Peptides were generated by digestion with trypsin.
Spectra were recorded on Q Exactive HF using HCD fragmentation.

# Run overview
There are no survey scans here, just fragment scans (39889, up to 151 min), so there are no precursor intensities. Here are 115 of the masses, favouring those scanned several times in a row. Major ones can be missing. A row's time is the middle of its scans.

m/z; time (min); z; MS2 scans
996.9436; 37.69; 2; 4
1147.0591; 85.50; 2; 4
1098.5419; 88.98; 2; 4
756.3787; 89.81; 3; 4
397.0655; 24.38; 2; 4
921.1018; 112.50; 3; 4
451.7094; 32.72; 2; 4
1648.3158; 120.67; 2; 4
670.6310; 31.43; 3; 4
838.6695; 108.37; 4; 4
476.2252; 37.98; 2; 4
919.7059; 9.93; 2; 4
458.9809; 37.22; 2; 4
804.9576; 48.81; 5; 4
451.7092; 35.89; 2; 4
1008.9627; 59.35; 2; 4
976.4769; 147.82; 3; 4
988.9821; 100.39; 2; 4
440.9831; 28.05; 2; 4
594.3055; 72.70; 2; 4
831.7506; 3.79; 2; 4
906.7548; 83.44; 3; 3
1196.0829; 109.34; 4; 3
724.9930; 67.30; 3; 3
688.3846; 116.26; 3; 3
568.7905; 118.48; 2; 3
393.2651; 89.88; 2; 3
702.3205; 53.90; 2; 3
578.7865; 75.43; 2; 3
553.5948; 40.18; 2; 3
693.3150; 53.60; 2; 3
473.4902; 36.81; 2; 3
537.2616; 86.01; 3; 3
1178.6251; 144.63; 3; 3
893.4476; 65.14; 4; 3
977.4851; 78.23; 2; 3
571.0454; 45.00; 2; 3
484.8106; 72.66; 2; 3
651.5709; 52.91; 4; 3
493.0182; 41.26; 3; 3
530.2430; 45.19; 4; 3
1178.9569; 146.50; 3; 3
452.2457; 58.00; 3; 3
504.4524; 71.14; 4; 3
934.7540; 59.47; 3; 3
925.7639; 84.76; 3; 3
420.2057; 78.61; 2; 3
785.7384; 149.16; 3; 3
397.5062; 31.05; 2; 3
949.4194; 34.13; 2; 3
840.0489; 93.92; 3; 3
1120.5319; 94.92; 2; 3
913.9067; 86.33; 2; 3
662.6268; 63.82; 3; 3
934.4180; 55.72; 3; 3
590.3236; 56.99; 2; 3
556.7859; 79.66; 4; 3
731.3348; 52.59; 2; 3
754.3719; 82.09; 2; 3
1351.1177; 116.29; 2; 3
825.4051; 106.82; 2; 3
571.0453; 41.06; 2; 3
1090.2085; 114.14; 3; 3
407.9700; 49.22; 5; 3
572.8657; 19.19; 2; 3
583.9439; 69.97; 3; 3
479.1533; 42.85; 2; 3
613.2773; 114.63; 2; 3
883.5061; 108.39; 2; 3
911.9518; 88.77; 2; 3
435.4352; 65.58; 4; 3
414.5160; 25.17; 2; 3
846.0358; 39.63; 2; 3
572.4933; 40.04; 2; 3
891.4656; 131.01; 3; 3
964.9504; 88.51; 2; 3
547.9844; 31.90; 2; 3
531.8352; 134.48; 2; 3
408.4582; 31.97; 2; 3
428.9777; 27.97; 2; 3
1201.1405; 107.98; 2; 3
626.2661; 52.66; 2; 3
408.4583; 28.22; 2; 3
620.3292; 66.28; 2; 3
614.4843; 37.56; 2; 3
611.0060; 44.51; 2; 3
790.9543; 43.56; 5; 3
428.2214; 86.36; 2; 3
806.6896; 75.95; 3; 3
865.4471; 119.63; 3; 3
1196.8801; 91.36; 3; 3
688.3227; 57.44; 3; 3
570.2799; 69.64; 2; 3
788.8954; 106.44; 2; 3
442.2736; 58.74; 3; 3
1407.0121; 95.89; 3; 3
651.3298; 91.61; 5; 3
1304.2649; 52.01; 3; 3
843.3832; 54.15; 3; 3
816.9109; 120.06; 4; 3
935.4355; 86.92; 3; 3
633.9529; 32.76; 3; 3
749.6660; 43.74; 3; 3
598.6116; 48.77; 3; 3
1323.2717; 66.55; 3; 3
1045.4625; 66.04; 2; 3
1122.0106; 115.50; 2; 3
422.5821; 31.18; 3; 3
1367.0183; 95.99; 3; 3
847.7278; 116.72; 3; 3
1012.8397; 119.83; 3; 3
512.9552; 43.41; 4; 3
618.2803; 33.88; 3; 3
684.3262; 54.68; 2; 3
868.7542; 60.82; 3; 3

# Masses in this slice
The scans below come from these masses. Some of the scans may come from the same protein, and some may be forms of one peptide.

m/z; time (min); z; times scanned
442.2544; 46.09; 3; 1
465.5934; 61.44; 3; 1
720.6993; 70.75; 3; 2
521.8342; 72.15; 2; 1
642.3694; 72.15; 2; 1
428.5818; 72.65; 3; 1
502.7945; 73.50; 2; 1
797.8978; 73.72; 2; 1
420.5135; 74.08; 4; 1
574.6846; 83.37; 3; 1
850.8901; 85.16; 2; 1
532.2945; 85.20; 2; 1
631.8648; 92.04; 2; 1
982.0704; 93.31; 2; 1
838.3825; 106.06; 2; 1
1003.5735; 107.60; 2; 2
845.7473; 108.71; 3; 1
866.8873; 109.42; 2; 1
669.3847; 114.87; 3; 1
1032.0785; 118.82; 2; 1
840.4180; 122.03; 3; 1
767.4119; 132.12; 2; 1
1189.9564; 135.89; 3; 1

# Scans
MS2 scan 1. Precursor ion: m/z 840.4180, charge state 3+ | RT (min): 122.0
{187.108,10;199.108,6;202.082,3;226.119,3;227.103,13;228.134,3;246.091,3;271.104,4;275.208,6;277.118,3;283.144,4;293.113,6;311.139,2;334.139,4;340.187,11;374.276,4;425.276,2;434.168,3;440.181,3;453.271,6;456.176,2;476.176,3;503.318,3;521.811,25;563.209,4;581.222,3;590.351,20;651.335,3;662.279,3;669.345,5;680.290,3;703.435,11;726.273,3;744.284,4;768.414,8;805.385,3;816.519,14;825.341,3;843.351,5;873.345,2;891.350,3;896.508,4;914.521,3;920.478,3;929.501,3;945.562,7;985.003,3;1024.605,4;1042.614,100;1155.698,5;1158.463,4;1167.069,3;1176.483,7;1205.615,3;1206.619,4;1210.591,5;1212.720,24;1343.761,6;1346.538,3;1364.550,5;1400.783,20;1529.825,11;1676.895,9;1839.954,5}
Proposed sequence: no confident match

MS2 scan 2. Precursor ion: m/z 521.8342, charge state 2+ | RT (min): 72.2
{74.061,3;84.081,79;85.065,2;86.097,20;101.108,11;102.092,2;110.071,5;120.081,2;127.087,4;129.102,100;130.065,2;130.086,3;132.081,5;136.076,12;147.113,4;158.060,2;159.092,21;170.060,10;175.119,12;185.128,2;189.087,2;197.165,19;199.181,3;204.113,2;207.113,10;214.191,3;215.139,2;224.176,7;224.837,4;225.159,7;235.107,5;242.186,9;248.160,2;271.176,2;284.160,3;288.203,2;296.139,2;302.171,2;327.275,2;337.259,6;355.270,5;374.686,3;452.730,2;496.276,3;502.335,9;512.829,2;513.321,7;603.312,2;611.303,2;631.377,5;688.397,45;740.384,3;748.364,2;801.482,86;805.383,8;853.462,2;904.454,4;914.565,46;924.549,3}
Proposed sequence: KLLGETLLR, 99%
Identified fragments: [(801.482, "y7"), (84.081, "K-NH3 immonium"), (914.565, "y8"), (688.397, "y6"), (86.097, "L/I immonium"), (175.119, "y1"), (101.108, "a1"), (242.186, "b2"), (502.335, "y4"), (224.176, "b2-H2O"), (513.321, "precursor-NH3²⁺"), (225.159, "b2-NH3"), (337.259, "b3-H2O"), (631.377, "y5"), (355.270, "b3"), (214.191, "a2"), (74.061, "T immonium"), (512.829, "precursor-H2O²⁺"), (327.275, "a3"), (215.139, "internal TL"), (288.203, "y2")]

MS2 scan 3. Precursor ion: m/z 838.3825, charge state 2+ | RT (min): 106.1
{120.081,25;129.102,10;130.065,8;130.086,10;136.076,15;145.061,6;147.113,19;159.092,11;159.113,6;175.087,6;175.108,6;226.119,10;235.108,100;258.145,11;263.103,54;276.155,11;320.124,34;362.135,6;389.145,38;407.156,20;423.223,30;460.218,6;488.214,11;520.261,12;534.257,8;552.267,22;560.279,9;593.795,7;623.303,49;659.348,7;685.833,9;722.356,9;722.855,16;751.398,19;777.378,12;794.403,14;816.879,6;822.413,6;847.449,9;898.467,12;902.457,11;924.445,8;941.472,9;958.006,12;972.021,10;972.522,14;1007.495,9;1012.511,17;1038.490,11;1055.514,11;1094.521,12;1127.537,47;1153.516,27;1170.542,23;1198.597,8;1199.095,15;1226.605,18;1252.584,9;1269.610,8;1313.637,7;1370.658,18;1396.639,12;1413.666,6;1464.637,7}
Proposed sequence: DFGSVDNFK[Carbamyl]AEFEK, 90%
Identified fragments: [(235.108, "a2"), (263.103, "b2"), (623.303, "y5"), (389.145, "b4-H2O"), (320.124, "b3"), (423.223, "y3"), (1153.516, "y9-NH3"), (120.081, "F immonium"), (1170.542, "y9"), (552.267, "y4"), (407.156, "b4"), (147.113, "y1"), (794.403, "y6"), (1396.639, "y12-NH3"), (777.378, "y6-NH3"), (1055.514, "y8"), (1038.490, "y8-NH3"), (276.155, "y2"), (488.214, "b5-H2O"), (258.145, "y2-H2O"), (130.086, "y1-NH3"), (129.102, "y1-H2O"), (1252.584, "y10-NH3"), (941.472, "y7"), (924.445, "y7-NH3"), (1269.610, "y10"), (534.257, "y4-H2O"), (145.061, "internal GS"), (1413.666, "y12")]

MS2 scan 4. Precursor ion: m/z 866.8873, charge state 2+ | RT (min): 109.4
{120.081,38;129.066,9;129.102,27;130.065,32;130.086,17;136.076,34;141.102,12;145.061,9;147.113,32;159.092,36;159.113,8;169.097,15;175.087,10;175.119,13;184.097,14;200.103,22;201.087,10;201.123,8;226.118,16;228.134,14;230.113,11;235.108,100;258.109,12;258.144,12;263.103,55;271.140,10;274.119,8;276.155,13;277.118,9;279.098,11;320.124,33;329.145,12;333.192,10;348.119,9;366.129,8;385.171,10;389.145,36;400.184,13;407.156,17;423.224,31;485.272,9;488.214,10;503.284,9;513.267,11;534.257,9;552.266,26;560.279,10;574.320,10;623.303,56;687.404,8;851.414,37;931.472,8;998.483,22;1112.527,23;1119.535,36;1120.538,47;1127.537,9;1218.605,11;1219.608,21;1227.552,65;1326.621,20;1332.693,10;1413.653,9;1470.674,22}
Compared with scan 3, the neutral mass is about 57.01 Da heavier. The peaks in common include that scan's b2, b3, b4, y1, y2, y3, y4 and y5. Moved by the same mass: scan 3's y6 to 851.414, y7 to 998.483, y8 to 1112.527, y9 to 1227.552, y10 to 1326.621.
Proposed sequence: DFGSVDNFK[Succinyl]AEFEK, 90%
Identified fragments: [(235.108, "a2"), (1227.552, "y9"), (623.303, "y5"), (263.103, "b2"), (120.081, "F immonium"), (851.414, "y6"), (389.145, "b4-H2O"), (320.124, "b3"), (147.113, "y1"), (423.224, "y3"), (129.102, "y1-H2O"), (552.266, "y4"), (1112.527, "y8"), (998.483, "y7"), (1470.674, "y12"), (1326.621, "y10"), (407.156, "b4"), (130.086, "y1-NH3"), (276.155, "y2"), (329.145, "internal VDN"), (258.144, "y2-H2O"), (488.214, "b5-H2O"), (201.087, "internal AE"), (145.061, "internal GS"), (1413.653, "y11"), (277.118, "internal EF"), (534.257, "y4-H2O")]

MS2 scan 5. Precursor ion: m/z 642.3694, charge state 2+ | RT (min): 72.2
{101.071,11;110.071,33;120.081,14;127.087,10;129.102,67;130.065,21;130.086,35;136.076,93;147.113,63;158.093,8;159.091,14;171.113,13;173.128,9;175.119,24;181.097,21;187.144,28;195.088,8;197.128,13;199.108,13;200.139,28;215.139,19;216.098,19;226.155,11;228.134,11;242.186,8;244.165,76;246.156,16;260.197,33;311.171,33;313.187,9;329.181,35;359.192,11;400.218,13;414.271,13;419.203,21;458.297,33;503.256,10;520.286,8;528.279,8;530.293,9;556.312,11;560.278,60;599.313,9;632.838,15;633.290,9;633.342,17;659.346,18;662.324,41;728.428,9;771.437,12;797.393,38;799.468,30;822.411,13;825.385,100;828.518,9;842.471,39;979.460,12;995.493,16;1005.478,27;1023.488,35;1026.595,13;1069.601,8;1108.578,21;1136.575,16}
Proposed sequence: ITNLAQLK[Carbamyl]DPK, 90%
Identified fragments: [(244.165, "y2"), (129.102, "y1-H2O"), (147.113, "y1"), (842.471, "y7"), (329.181, "b3"), (130.086, "y1-NH3"), (311.171, "b3-H2O"), (187.144, "a2"), (215.139, "b2"), (197.128, "b2-H2O"), (400.218, "internal LK[Carbamyl]D"), (771.437, "y6"), (226.155, "y2-H2O"), (359.192, "y3"), (101.071, "Q immonium"), (530.293, "y4"), (313.187, "y5-H2O²⁺"), (1069.601, "y9"), (528.279, "internal QLK[Carbamyl]D")]

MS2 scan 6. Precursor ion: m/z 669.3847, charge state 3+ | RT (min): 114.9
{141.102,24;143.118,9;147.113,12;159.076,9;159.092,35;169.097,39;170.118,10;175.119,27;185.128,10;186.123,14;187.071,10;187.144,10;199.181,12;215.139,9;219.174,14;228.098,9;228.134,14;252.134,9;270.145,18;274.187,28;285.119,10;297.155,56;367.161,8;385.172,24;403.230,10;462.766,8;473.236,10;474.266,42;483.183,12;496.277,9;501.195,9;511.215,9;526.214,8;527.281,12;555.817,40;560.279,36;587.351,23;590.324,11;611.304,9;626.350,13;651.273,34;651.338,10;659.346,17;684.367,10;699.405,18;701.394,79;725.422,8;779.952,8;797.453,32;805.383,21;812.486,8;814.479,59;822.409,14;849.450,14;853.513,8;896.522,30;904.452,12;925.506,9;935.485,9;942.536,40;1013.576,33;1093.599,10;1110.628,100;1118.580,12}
Proposed sequence: K[Carbamyl]VVADIAGVPAQINIAEVR, 85%
Identified fragments: [(1110.628, "y10"), (701.394, "y6"), (814.479, "y7"), (297.155, "internal PAQ"), (474.266, "y4"), (942.536, "y8"), (555.817, "y10²⁺"), (169.097, "internal PA"), (1013.576, "y9"), (797.453, "b8"), (896.522, "b9"), (274.187, "y2"), (175.119, "y1"), (141.102, "internal PA-CO"), (587.351, "y5"), (270.145, "b5-NH3²⁺"), (228.134, "internal IN"), (684.367, "y6-NH3"), (1093.599, "y10-NH3"), (403.230, "y3"), (185.128, "internal IA"), (187.071, "internal AD"), (159.076, "internal AD-CO"), (925.506, "y8-NH3"), (462.766, "y8-H2O²⁺")]

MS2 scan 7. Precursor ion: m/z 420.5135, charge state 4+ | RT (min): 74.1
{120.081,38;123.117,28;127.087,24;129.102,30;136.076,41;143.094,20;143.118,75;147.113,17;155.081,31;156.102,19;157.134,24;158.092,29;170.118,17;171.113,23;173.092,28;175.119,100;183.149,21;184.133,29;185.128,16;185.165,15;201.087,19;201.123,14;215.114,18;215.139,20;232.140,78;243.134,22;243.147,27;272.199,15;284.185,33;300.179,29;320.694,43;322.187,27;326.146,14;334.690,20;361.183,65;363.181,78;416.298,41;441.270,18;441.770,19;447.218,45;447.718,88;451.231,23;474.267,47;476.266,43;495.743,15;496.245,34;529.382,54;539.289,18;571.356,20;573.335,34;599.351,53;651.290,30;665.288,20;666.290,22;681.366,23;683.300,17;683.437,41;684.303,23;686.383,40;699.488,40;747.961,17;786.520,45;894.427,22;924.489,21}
Proposed sequence: IAEVRPQVSGIILKR, 99%
Identified fragments: [(175.119, "y1"), (529.382, "y4"), (786.520, "y7"), (683.437, "y12²⁺"), (416.298, "y3"), (699.488, "y6"), (158.092, "y1-NH3"), (157.134, "a2"), (747.961, "y13²⁺"), (185.128, "b2")]

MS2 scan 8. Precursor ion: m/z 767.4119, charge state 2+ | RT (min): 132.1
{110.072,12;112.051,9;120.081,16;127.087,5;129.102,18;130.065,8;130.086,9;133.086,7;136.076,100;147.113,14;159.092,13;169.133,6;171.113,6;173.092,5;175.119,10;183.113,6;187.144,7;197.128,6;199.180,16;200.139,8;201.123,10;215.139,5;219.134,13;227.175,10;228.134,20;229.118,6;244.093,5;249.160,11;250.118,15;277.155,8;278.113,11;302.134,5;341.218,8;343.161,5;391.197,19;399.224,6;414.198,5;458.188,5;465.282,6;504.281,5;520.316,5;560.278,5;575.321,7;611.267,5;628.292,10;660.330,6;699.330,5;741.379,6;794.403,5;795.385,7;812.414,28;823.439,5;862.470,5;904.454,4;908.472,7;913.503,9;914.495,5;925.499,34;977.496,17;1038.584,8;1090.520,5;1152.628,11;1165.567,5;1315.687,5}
Proposed sequence: LGVENDIALLNYLS, 99%
Identified fragments: [(136.076, "Y immonium"), (925.499, "b9"), (812.414, "b8"), (391.197, "internal LNY"), (219.134, "y2"), (1152.628, "b11"), (201.123, "y2-H2O"), (628.292, "b6"), (341.218, "internal LLN"), (1038.584, "b10"), (795.385, "b8-NH3"), (908.472, "b9-NH3"), (171.113, "b2"), (741.379, "b7"), (399.224, "b4"), (414.198, "internal NDIA"), (611.267, "b6-NH3"), (1315.687, "b12"), (458.188, "internal VEND"), (343.161, "internal VEN"), (504.281, "internal LLNY"), (794.403, "b8-H2O")]

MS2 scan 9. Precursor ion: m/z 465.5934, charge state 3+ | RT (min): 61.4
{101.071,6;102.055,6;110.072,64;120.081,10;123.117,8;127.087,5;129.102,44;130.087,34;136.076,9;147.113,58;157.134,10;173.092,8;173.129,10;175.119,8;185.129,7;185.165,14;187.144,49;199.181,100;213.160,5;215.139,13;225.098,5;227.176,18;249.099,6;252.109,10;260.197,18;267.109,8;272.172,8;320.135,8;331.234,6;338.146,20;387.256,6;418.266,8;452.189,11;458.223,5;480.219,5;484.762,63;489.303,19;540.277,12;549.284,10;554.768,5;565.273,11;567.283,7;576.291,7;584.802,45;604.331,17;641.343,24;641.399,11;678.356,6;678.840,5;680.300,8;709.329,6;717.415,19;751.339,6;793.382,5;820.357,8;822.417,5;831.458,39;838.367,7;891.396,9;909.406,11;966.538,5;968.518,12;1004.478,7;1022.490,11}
Proposed sequence: LLGE[Methyl]HNLDASAIK, 85%
Identified fragments: [(199.181, "a2"), (110.072, "H immonium"), (484.762, "y9²⁺"), (147.113, "y1"), (584.802, "y11²⁺"), (129.102, "y1-H2O"), (831.458, "y8"), (130.087, "y1-NH3"), (641.343, "y12²⁺"), (338.146, "internal GE[Methyl]H"), (717.415, "y7"), (489.303, "y5"), (260.197, "y2"), (227.176, "b2"), (604.331, "y6"), (968.518, "y9"), (452.189, "internal GE[Methyl]HN"), (157.134, "internal AI-CO"), (252.109, "internal HN"), (418.266, "y4"), (320.135, "internal GE[Methyl]H-H2O"), (576.291, "y11-NH3²⁺"), (185.129, "internal AI"), (678.356, "b6"), (331.234, "y3"), (480.219, "internal HNLD")]

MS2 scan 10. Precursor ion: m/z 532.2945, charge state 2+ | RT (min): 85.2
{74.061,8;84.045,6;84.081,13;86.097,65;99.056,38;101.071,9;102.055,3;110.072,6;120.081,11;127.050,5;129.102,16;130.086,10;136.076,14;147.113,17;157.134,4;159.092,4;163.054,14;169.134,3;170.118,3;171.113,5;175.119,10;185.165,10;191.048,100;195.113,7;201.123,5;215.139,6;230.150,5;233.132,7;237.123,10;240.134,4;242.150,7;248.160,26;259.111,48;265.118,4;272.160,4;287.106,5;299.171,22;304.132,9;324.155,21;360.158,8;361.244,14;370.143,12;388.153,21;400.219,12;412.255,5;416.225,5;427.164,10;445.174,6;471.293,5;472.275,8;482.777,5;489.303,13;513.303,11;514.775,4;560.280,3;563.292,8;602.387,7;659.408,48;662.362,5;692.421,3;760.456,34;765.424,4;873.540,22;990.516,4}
Proposed sequence: [Carbamyl]-M[Oxidation]ITGIQITK, 90%
Identified fragments: [(191.048, "b1"), (86.097, "L/I immonium"), (659.408, "y6"), (760.456, "y7"), (248.160, "y2"), (299.171, "internal GIQ"), (873.540, "y8"), (147.113, "y1"), (129.102, "y1-H2O"), (361.244, "y3"), (163.054, "a1"), (84.081, "K-NH3 immonium"), (489.303, "y4"), (400.219, "internal TGIQ"), (130.086, "y1-NH3"), (304.132, "b2"), (101.071, "Q immonium"), (472.275, "y4-NH3"), (74.061, "T immonium"), (242.150, "internal IQ"), (602.387, "y5"), (84.045, "Q-NH3 immonium"), (215.139, "internal IT"), (171.113, "internal GI"), (412.255, "internal GIQI"), (230.150, "y2-H2O"), (471.293, "y4-H2O"), (272.160, "internal ITG"), (240.134, "b2-CH4SO")]

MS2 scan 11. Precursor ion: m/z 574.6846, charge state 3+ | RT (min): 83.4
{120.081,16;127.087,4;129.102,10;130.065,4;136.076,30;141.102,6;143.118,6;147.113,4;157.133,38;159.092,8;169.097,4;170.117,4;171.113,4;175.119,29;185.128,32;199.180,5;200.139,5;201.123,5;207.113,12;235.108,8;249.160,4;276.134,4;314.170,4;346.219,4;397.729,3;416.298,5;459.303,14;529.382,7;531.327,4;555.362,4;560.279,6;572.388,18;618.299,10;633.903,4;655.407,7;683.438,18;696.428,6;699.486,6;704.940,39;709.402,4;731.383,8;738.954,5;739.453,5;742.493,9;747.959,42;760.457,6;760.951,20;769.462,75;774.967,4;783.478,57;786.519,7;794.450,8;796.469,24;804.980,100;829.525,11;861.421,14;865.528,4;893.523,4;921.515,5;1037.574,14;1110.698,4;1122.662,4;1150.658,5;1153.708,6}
Relative to scan 7, the neutral mass is about 43.01 Da heavier. Shared peaks include that scan's b2 and y1. Moved by the same mass, divided by the ion's charge: that scan's y3 to 459.303, y4 to 572.388, y6 to 742.493, y7 to 829.525, y12²⁺ to 704.940.
Proposed sequence: IAEVRPQVSGIILK[Carbamyl]R, 90%
Identified fragments: [(804.980, "y14²⁺"), (769.462, "y13²⁺"), (704.940, "y12²⁺"), (157.133, "a2"), (185.128, "b2"), (175.119, "y1"), (796.469, "y14-NH3²⁺"), (760.951, "y13-NH3²⁺"), (572.388, "y4"), (1037.574, "b10"), (459.303, "y3"), (829.525, "y7"), (742.493, "y6"), (794.450, "b7"), (655.407, "y11²⁺"), (696.428, "y12-NH3²⁺"), (760.457, "y13-H2O²⁺"), (143.118, "internal GI-CO"), (1153.708, "y10"), (1150.658, "b11"), (171.113, "internal GI"), (555.362, "y4-NH3"), (865.528, "a8"), (314.170, "b3"), (346.219, "y2"), (893.523, "b8"), (1122.662, "a11"), (397.729, "b7²⁺")]

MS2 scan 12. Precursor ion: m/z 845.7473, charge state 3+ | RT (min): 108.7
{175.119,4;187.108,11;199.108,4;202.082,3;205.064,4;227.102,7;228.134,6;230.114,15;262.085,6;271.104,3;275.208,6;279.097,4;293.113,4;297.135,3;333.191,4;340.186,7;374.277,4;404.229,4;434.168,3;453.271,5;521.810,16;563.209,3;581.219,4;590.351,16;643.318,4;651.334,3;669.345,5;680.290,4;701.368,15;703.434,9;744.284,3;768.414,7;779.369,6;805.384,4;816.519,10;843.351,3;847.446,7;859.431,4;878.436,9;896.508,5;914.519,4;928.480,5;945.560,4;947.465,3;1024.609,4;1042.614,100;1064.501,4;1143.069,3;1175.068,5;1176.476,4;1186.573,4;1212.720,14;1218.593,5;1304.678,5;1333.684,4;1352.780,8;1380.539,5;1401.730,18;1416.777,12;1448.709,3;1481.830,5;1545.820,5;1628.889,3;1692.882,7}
Proposed sequence: not identified

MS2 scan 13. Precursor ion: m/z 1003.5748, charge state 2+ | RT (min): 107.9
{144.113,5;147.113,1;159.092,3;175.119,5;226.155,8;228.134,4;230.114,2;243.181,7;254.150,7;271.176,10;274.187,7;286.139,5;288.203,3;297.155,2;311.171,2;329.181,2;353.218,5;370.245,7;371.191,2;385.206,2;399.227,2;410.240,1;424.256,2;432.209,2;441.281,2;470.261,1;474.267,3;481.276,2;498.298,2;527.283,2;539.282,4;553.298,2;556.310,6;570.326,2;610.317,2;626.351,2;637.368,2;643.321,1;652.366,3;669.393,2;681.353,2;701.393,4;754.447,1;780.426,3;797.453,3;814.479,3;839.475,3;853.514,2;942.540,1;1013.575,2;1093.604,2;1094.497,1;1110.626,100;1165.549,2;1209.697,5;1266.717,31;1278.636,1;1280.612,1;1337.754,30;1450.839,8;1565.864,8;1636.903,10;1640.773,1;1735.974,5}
The same neutral mass as scan 6, in a different charge state, but 7 min earlier. Shared peaks include scan 6's y1, y2, y4, y6, y7, y8, y9 and y10.
Proposed sequence: K[Carbamyl]VVADIAGVPAQINIAEVR, 65%; else [Carbamyl]-KVVADIAGVPAQINIAEVR, 25%
Identified fragments (first sequence): [(1110.626, "y10"), (1266.717, "y12"), (1337.754, "y13"), (271.176, "b2"), (1636.903, "y16"), (1450.839, "y14"), (1565.864, "y15"), (254.150, "b2-NH3"), (370.245, "b3"), (243.181, "a2"), (274.187, "y2"), (556.310, "b5"), (353.218, "b3-NH3"), (1209.697, "y11"), (1735.974, "y17"), (175.119, "y1"), (144.113, "a1"), (286.139, "internal VAD"), (539.282, "b5-NH3"), (228.134, "internal IN"), (701.393, "y6"), (474.267, "y4"), (780.426, "b8-NH3"), (797.453, "b8"), (652.366, "b6-NH3"), (814.479, "y7"), (1093.604, "y10-NH3"), (441.281, "b4"), (424.256, "b4-NH3"), (399.227, "internal VADI"), (637.368, "internal PAQINI"), (297.155, "internal PAQ"), (669.393, "b6"), (570.326, "y5-NH3"), (385.206, "internal VVAD"), (1013.575, "y9"), (371.191, "internal ADIA"), (410.240, "internal PAQI"), (942.540, "y8")]

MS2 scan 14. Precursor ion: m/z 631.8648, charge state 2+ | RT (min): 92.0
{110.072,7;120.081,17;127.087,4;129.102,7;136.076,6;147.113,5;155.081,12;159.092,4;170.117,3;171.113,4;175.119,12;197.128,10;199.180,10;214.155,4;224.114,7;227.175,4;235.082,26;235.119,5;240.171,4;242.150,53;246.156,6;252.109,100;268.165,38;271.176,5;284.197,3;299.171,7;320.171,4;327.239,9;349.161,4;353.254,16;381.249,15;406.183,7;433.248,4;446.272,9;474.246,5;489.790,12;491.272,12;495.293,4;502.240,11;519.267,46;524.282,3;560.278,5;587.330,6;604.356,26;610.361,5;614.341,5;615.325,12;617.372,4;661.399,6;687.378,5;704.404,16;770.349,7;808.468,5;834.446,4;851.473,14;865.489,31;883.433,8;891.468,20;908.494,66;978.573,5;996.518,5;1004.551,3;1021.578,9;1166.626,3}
Proposed sequence: AGLIGFSK[Carbamyl]SLAR, 90%
Identified fragments: [(908.494, "y8"), (242.150, "b3"), (891.468, "y8-NH3"), (120.081, "F immonium"), (704.404, "y6"), (851.473, "y7"), (175.119, "y1"), (1021.578, "y9"), (446.272, "y4"), (246.156, "y2"), (687.378, "y6-NH3"), (617.372, "y5"), (834.446, "y7-NH3"), (214.155, "a3"), (284.197, "internal GLI"), (1004.551, "y9-NH3")]

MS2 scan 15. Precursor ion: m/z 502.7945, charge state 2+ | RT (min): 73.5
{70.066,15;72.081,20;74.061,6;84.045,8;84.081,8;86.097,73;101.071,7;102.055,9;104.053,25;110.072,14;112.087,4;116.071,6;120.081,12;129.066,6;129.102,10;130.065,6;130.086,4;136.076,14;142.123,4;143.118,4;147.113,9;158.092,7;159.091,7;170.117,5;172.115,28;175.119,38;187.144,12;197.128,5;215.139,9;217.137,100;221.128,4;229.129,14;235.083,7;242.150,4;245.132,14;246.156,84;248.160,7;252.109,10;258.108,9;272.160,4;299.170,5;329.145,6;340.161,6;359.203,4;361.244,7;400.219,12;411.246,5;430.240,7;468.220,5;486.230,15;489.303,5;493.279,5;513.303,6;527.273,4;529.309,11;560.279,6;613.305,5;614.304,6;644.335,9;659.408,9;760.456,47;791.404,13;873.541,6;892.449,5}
Relative to scan 10, the neutral mass is about 59.00 Da lighter. The peaks in common include that scan's y1, y2, y3, y4, y6, y7 and y8. Shifted by that mass: scan 10's b2 to 245.132.
Proposed sequence: MITGIQITK, 99%
Identified fragments: [(217.137, "a2"), (86.097, "L/I immonium"), (760.456, "y7"), (104.053, "M immonium"), (245.132, "b2"), (400.219, "internal TGIQ"), (129.102, "y1-H2O"), (659.408, "y6"), (147.113, "y1"), (84.081, "K-NH3 immonium"), (84.045, "Q-NH3 immonium"), (248.160, "y2"), (101.071, "Q immonium"), (361.244, "y3"), (74.061, "T immonium"), (873.541, "y8"), (489.303, "y4"), (299.170, "internal GIQ"), (130.086, "y1-NH3"), (272.160, "internal ITG")]

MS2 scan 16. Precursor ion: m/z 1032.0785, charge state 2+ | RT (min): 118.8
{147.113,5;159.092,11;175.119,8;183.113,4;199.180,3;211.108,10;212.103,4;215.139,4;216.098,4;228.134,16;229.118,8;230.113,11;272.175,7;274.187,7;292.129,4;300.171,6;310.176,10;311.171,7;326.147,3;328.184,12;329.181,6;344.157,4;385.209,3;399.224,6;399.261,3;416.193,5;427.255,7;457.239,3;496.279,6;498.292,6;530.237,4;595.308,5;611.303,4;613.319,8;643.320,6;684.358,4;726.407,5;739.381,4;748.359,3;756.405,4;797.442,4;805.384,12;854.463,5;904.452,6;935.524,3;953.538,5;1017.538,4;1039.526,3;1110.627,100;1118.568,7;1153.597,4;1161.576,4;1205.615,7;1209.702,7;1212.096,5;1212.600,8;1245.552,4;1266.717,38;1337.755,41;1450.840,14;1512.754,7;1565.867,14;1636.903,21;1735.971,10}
Against scan 6, the neutral mass is about 57.01 Da heavier. The peaks in common include scan 6's y1, y2 and y10. Shifted by that mass: that scan's b8 to 854.463, b9 to 953.538.
Proposed sequence: K[Succinyl]VVADIAGVPAQINIAEVR, 90%
Identified fragments: [(1110.627, "y10"), (1337.755, "y13"), (1266.717, "y12"), (1636.903, "y16"), (228.134, "internal IN"), (1565.867, "y15"), (1450.840, "y14"), (328.184, "b2"), (310.176, "b2-H2O"), (1735.971, "y17"), (175.119, "y1"), (613.319, "b5"), (229.118, "internal DI"), (1209.702, "y11"), (274.187, "y2"), (427.255, "b3"), (399.224, "internal VADI"), (498.292, "b4"), (595.308, "b5-H2O"), (726.407, "b6"), (953.538, "b9"), (854.463, "b8"), (797.442, "b7"), (935.524, "b9-H2O"), (385.209, "internal VVAD"), (399.261, "a3"), (457.239, "y4-NH3")]

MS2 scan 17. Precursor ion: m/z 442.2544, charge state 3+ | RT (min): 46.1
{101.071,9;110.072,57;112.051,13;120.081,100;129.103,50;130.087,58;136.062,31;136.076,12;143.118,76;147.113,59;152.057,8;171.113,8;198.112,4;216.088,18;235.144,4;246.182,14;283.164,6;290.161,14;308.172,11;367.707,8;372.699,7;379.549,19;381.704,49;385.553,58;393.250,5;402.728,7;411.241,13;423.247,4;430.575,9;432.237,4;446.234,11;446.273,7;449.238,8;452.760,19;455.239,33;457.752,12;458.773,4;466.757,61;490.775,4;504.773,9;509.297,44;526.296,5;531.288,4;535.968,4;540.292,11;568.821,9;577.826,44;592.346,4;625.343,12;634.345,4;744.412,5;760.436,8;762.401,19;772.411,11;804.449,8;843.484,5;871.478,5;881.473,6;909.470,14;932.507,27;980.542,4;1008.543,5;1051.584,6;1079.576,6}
Proposed sequence: GLHTRPAAQFVK, 99%
Identified fragments: [(120.081, "F immonium"), (143.118, "a2"), (466.757, "b9²⁺"), (147.113, "y1"), (130.087, "y1-NH3"), (385.553, "y10³⁺"), (110.072, "H immonium"), (129.103, "y1-H2O"), (509.297, "y9²⁺"), (577.826, "y10²⁺"), (932.507, "b9"), (290.161, "b3-H2O"), (246.182, "y2"), (457.752, "b9-H2O²⁺"), (540.292, "b10²⁺"), (308.172, "b3"), (101.071, "Q immonium"), (568.821, "y10-H2O²⁺"), (760.436, "y7"), (171.113, "b2"), (804.449, "b8"), (402.728, "b8²⁺"), (283.164, "b5²⁺"), (1079.576, "b10"), (1051.584, "a10"), (393.250, "y3"), (531.288, "b10-H2O²⁺"), (458.773, "y8²⁺"), (592.346, "y5"), (423.247, "y11³⁺")]

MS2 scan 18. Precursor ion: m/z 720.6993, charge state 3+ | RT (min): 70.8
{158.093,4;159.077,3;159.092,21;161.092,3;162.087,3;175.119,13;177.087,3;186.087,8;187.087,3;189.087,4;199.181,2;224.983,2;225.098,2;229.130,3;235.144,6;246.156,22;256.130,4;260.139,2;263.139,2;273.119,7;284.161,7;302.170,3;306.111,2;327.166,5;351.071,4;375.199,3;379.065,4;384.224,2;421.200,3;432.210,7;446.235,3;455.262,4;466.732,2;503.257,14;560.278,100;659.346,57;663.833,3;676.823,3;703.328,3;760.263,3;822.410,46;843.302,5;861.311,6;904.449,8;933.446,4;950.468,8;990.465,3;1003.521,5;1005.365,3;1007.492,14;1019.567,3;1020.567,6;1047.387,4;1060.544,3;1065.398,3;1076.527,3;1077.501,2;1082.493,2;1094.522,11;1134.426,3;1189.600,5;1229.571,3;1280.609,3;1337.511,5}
Proposed sequence: unknown

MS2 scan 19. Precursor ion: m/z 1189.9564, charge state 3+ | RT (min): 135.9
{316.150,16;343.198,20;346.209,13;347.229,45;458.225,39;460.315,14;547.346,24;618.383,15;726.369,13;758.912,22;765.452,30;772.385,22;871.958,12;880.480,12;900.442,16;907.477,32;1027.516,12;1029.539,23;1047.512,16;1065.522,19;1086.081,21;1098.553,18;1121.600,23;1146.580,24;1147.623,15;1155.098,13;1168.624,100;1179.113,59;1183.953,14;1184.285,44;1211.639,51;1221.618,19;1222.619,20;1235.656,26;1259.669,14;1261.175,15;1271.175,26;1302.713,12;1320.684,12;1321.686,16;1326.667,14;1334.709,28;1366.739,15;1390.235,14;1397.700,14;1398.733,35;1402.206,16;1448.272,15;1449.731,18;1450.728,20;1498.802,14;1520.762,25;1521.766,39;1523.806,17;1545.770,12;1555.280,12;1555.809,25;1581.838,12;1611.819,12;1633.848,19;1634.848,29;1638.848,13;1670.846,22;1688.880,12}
Proposed sequence: no confident match

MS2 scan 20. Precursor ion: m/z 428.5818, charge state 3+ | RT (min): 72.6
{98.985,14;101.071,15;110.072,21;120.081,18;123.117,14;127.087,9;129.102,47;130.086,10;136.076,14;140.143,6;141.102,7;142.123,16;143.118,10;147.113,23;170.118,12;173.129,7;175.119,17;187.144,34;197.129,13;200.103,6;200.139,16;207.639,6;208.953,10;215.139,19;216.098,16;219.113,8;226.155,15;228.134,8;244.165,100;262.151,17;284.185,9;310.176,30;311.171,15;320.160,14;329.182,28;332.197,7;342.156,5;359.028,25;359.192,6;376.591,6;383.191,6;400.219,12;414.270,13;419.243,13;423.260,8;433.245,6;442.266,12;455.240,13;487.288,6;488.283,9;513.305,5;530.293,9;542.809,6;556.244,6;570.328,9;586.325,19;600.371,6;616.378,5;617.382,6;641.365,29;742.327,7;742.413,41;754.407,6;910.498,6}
Same neutral mass as scan 5, at another charge and at about the same time. Recurring here: scan 5's b2, b3, y1, y2, y3 and y4.
Proposed sequence: ITNLAQLK[Carbamyl]DPK, 90%
Identified fragments: [(244.165, "y2"), (129.102, "y1-H2O"), (187.144, "a2"), (641.365, "b6"), (329.182, "b3"), (147.113, "y1"), (215.139, "b2"), (101.071, "Q immonium"), (226.155, "y2-H2O"), (311.171, "b3-H2O"), (197.129, "b2-H2O"), (414.270, "a4"), (442.266, "b4"), (400.219, "internal LK[Carbamyl]D"), (130.086, "y1-NH3"), (530.293, "y4"), (359.192, "y3"), (754.407, "y6-NH3"), (513.305, "b5")]

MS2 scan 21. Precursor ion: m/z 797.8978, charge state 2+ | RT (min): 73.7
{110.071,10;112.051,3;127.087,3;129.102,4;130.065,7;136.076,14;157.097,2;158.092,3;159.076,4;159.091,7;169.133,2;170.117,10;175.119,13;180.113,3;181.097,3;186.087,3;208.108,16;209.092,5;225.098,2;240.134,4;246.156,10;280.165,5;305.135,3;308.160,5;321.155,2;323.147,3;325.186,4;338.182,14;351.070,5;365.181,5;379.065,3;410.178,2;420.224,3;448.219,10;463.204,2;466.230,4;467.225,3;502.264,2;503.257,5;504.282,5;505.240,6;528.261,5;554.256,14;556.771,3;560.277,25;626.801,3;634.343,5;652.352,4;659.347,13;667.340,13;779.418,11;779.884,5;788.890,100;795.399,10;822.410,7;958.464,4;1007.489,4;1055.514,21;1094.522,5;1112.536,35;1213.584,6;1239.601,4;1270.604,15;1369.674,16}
Proposed sequence: QPVGTGP[Oxidation]FQLSEYR, 45%
Identified fragments: [(788.890, "precursor-H2O²⁺"), (1112.536, "y9"), (1055.514, "y8"), (1369.674, "y12"), (208.108, "b2-H2O"), (1270.604, "y11"), (338.182, "y2"), (554.256, "y4"), (136.076, "Y immonium"), (175.119, "y1"), (667.340, "y5"), (795.399, "y6"), (1213.584, "y10"), (1094.522, "y9-H2O"), (528.261, "y8²⁺"), (365.181, "b4-NH3"), (308.160, "b3-NH3"), (209.092, "b2-NH3"), (159.076, "internal GT"), (325.186, "b3"), (1239.601, "b12-H2O"), (466.230, "b5-NH3"), (129.102, "internal VG-CO"), (467.225, "y3"), (626.801, "y11-H2O²⁺"), (158.092, "y1-NH3"), (556.771, "y9²⁺"), (157.097, "internal VG"), (502.264, "internal P[Oxidation]FQL"), (321.155, "y2-NH3")]

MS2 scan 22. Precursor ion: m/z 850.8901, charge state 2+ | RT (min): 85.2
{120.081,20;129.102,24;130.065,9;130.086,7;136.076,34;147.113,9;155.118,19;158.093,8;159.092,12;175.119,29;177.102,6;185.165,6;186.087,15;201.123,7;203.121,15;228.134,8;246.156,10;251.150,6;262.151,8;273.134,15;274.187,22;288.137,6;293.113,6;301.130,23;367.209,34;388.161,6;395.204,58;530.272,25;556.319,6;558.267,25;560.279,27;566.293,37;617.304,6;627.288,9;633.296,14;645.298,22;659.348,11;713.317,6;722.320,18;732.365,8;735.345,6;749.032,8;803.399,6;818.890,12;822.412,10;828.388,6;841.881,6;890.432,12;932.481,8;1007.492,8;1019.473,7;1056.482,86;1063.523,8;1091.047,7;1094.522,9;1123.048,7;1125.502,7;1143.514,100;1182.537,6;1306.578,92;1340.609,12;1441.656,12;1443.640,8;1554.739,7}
Proposed sequence: SGLHYSPM[Oxidation]FDFEVR, 90%
Identified fragments: [(1143.514, "y9"), (1306.578, "y10"), (1056.482, "y8"), (395.204, "b4"), (136.076, "Y immonium"), (367.209, "a4"), (175.119, "y1"), (530.272, "a5"), (558.267, "b5"), (301.130, "internal HY"), (274.187, "y2"), (645.298, "b6"), (120.081, "F immonium"), (722.320, "y11²⁺"), (273.134, "internal HY-CO"), (818.890, "precursor-CH4SO²⁺"), (627.288, "b6-H2O"), (1443.640, "y11"), (158.093, "y1-NH3"), (1125.502, "y9-H2O"), (713.317, "y11-H2O²⁺"), (388.161, "internal HYS"), (617.304, "a6"), (841.881, "precursor-H2O²⁺"), (251.150, "internal LH")]

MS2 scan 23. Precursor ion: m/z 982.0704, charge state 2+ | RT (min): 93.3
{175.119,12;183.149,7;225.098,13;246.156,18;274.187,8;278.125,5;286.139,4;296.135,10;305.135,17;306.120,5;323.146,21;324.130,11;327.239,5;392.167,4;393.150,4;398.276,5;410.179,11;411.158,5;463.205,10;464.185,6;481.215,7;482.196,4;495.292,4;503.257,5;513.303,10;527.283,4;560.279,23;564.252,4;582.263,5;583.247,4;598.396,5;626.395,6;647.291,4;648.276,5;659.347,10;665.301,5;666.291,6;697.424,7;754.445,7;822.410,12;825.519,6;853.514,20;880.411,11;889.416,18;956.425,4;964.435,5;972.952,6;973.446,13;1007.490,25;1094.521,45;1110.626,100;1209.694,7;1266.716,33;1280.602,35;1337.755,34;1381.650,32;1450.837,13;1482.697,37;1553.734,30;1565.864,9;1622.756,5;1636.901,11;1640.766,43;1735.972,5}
Against scan 6, the neutral mass is about 43.01 Da lighter. Recurring here: that scan's y1, y2 and y10. Moved by the same mass: that scan's b8 to 754.445, b9 to 853.514.
Proposed sequence: KVVADIAGVPAQINIAEVR, 99%
Identified fragments: [(1110.626, "y10"), (1337.755, "y13"), (1266.716, "y12"), (853.514, "b9"), (1450.837, "y14"), (175.119, "y1"), (1636.901, "y16"), (513.303, "b5"), (1565.864, "y15"), (274.187, "y2"), (1209.694, "y11"), (754.445, "b8"), (697.424, "b7"), (825.519, "a9"), (1735.972, "y17"), (398.276, "b4"), (327.239, "b3"), (286.139, "internal VAD"), (495.292, "b5-H2O")]
Probable co-eluting peptide: NAHSATTWSGQYVGGAEAR/2 at m/z 981.96, with y2 246.156, b3 323.146, b4 410.179, b5 481.215, y5 503.257, y6 560.279, b6 582.263, y7 659.347, y8 822.410, b9 956.425, y10 1007.490, y11 1094.521, y12 1280.602, y13 1381.650, y14 1482.697, y15 1553.734, y16 1640.766

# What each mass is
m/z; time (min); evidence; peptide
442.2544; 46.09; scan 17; GLHTRPAAQFVK
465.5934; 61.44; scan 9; LLGE[Methyl]HNLDASAIK
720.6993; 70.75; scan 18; not assigned
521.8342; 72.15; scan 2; KLLGETLLR
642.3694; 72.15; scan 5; ITNLAQLK[Carbamyl]DPK
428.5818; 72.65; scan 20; ITNLAQLK[Carbamyl]DPK
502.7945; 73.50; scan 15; MITGIQITK
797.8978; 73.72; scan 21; QPVGTGP[Oxidation]FQLSEYR (only a guess)
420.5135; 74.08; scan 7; IAEVRPQVSGIILKR
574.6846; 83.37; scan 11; IAEVRPQVSGIILK[Carbamyl]R
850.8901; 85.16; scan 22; SGLHYSPM[Oxidation]FDFEVR
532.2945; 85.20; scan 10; [Carbamyl]-M[Oxidation]ITGIQITK
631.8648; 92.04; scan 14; AGLIGFSK[Carbamyl]SLAR
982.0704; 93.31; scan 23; KVVADIAGVPAQINIAEVR
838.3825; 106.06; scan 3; DFGSVDNFK[Carbamyl]AEFEK
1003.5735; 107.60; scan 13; K[Carbamyl]VVADIAGVPAQINIAEVR (site uncertain)
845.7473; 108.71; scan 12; not assigned
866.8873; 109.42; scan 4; DFGSVDNFK[Succinyl]AEFEK
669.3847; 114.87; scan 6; K[Carbamyl]VVADIAGVPAQINIAEVR
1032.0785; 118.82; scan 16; K[Succinyl]VVADIAGVPAQINIAEVR
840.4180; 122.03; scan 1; not assigned
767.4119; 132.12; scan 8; LGVENDIALLNYLS
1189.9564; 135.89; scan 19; not assigned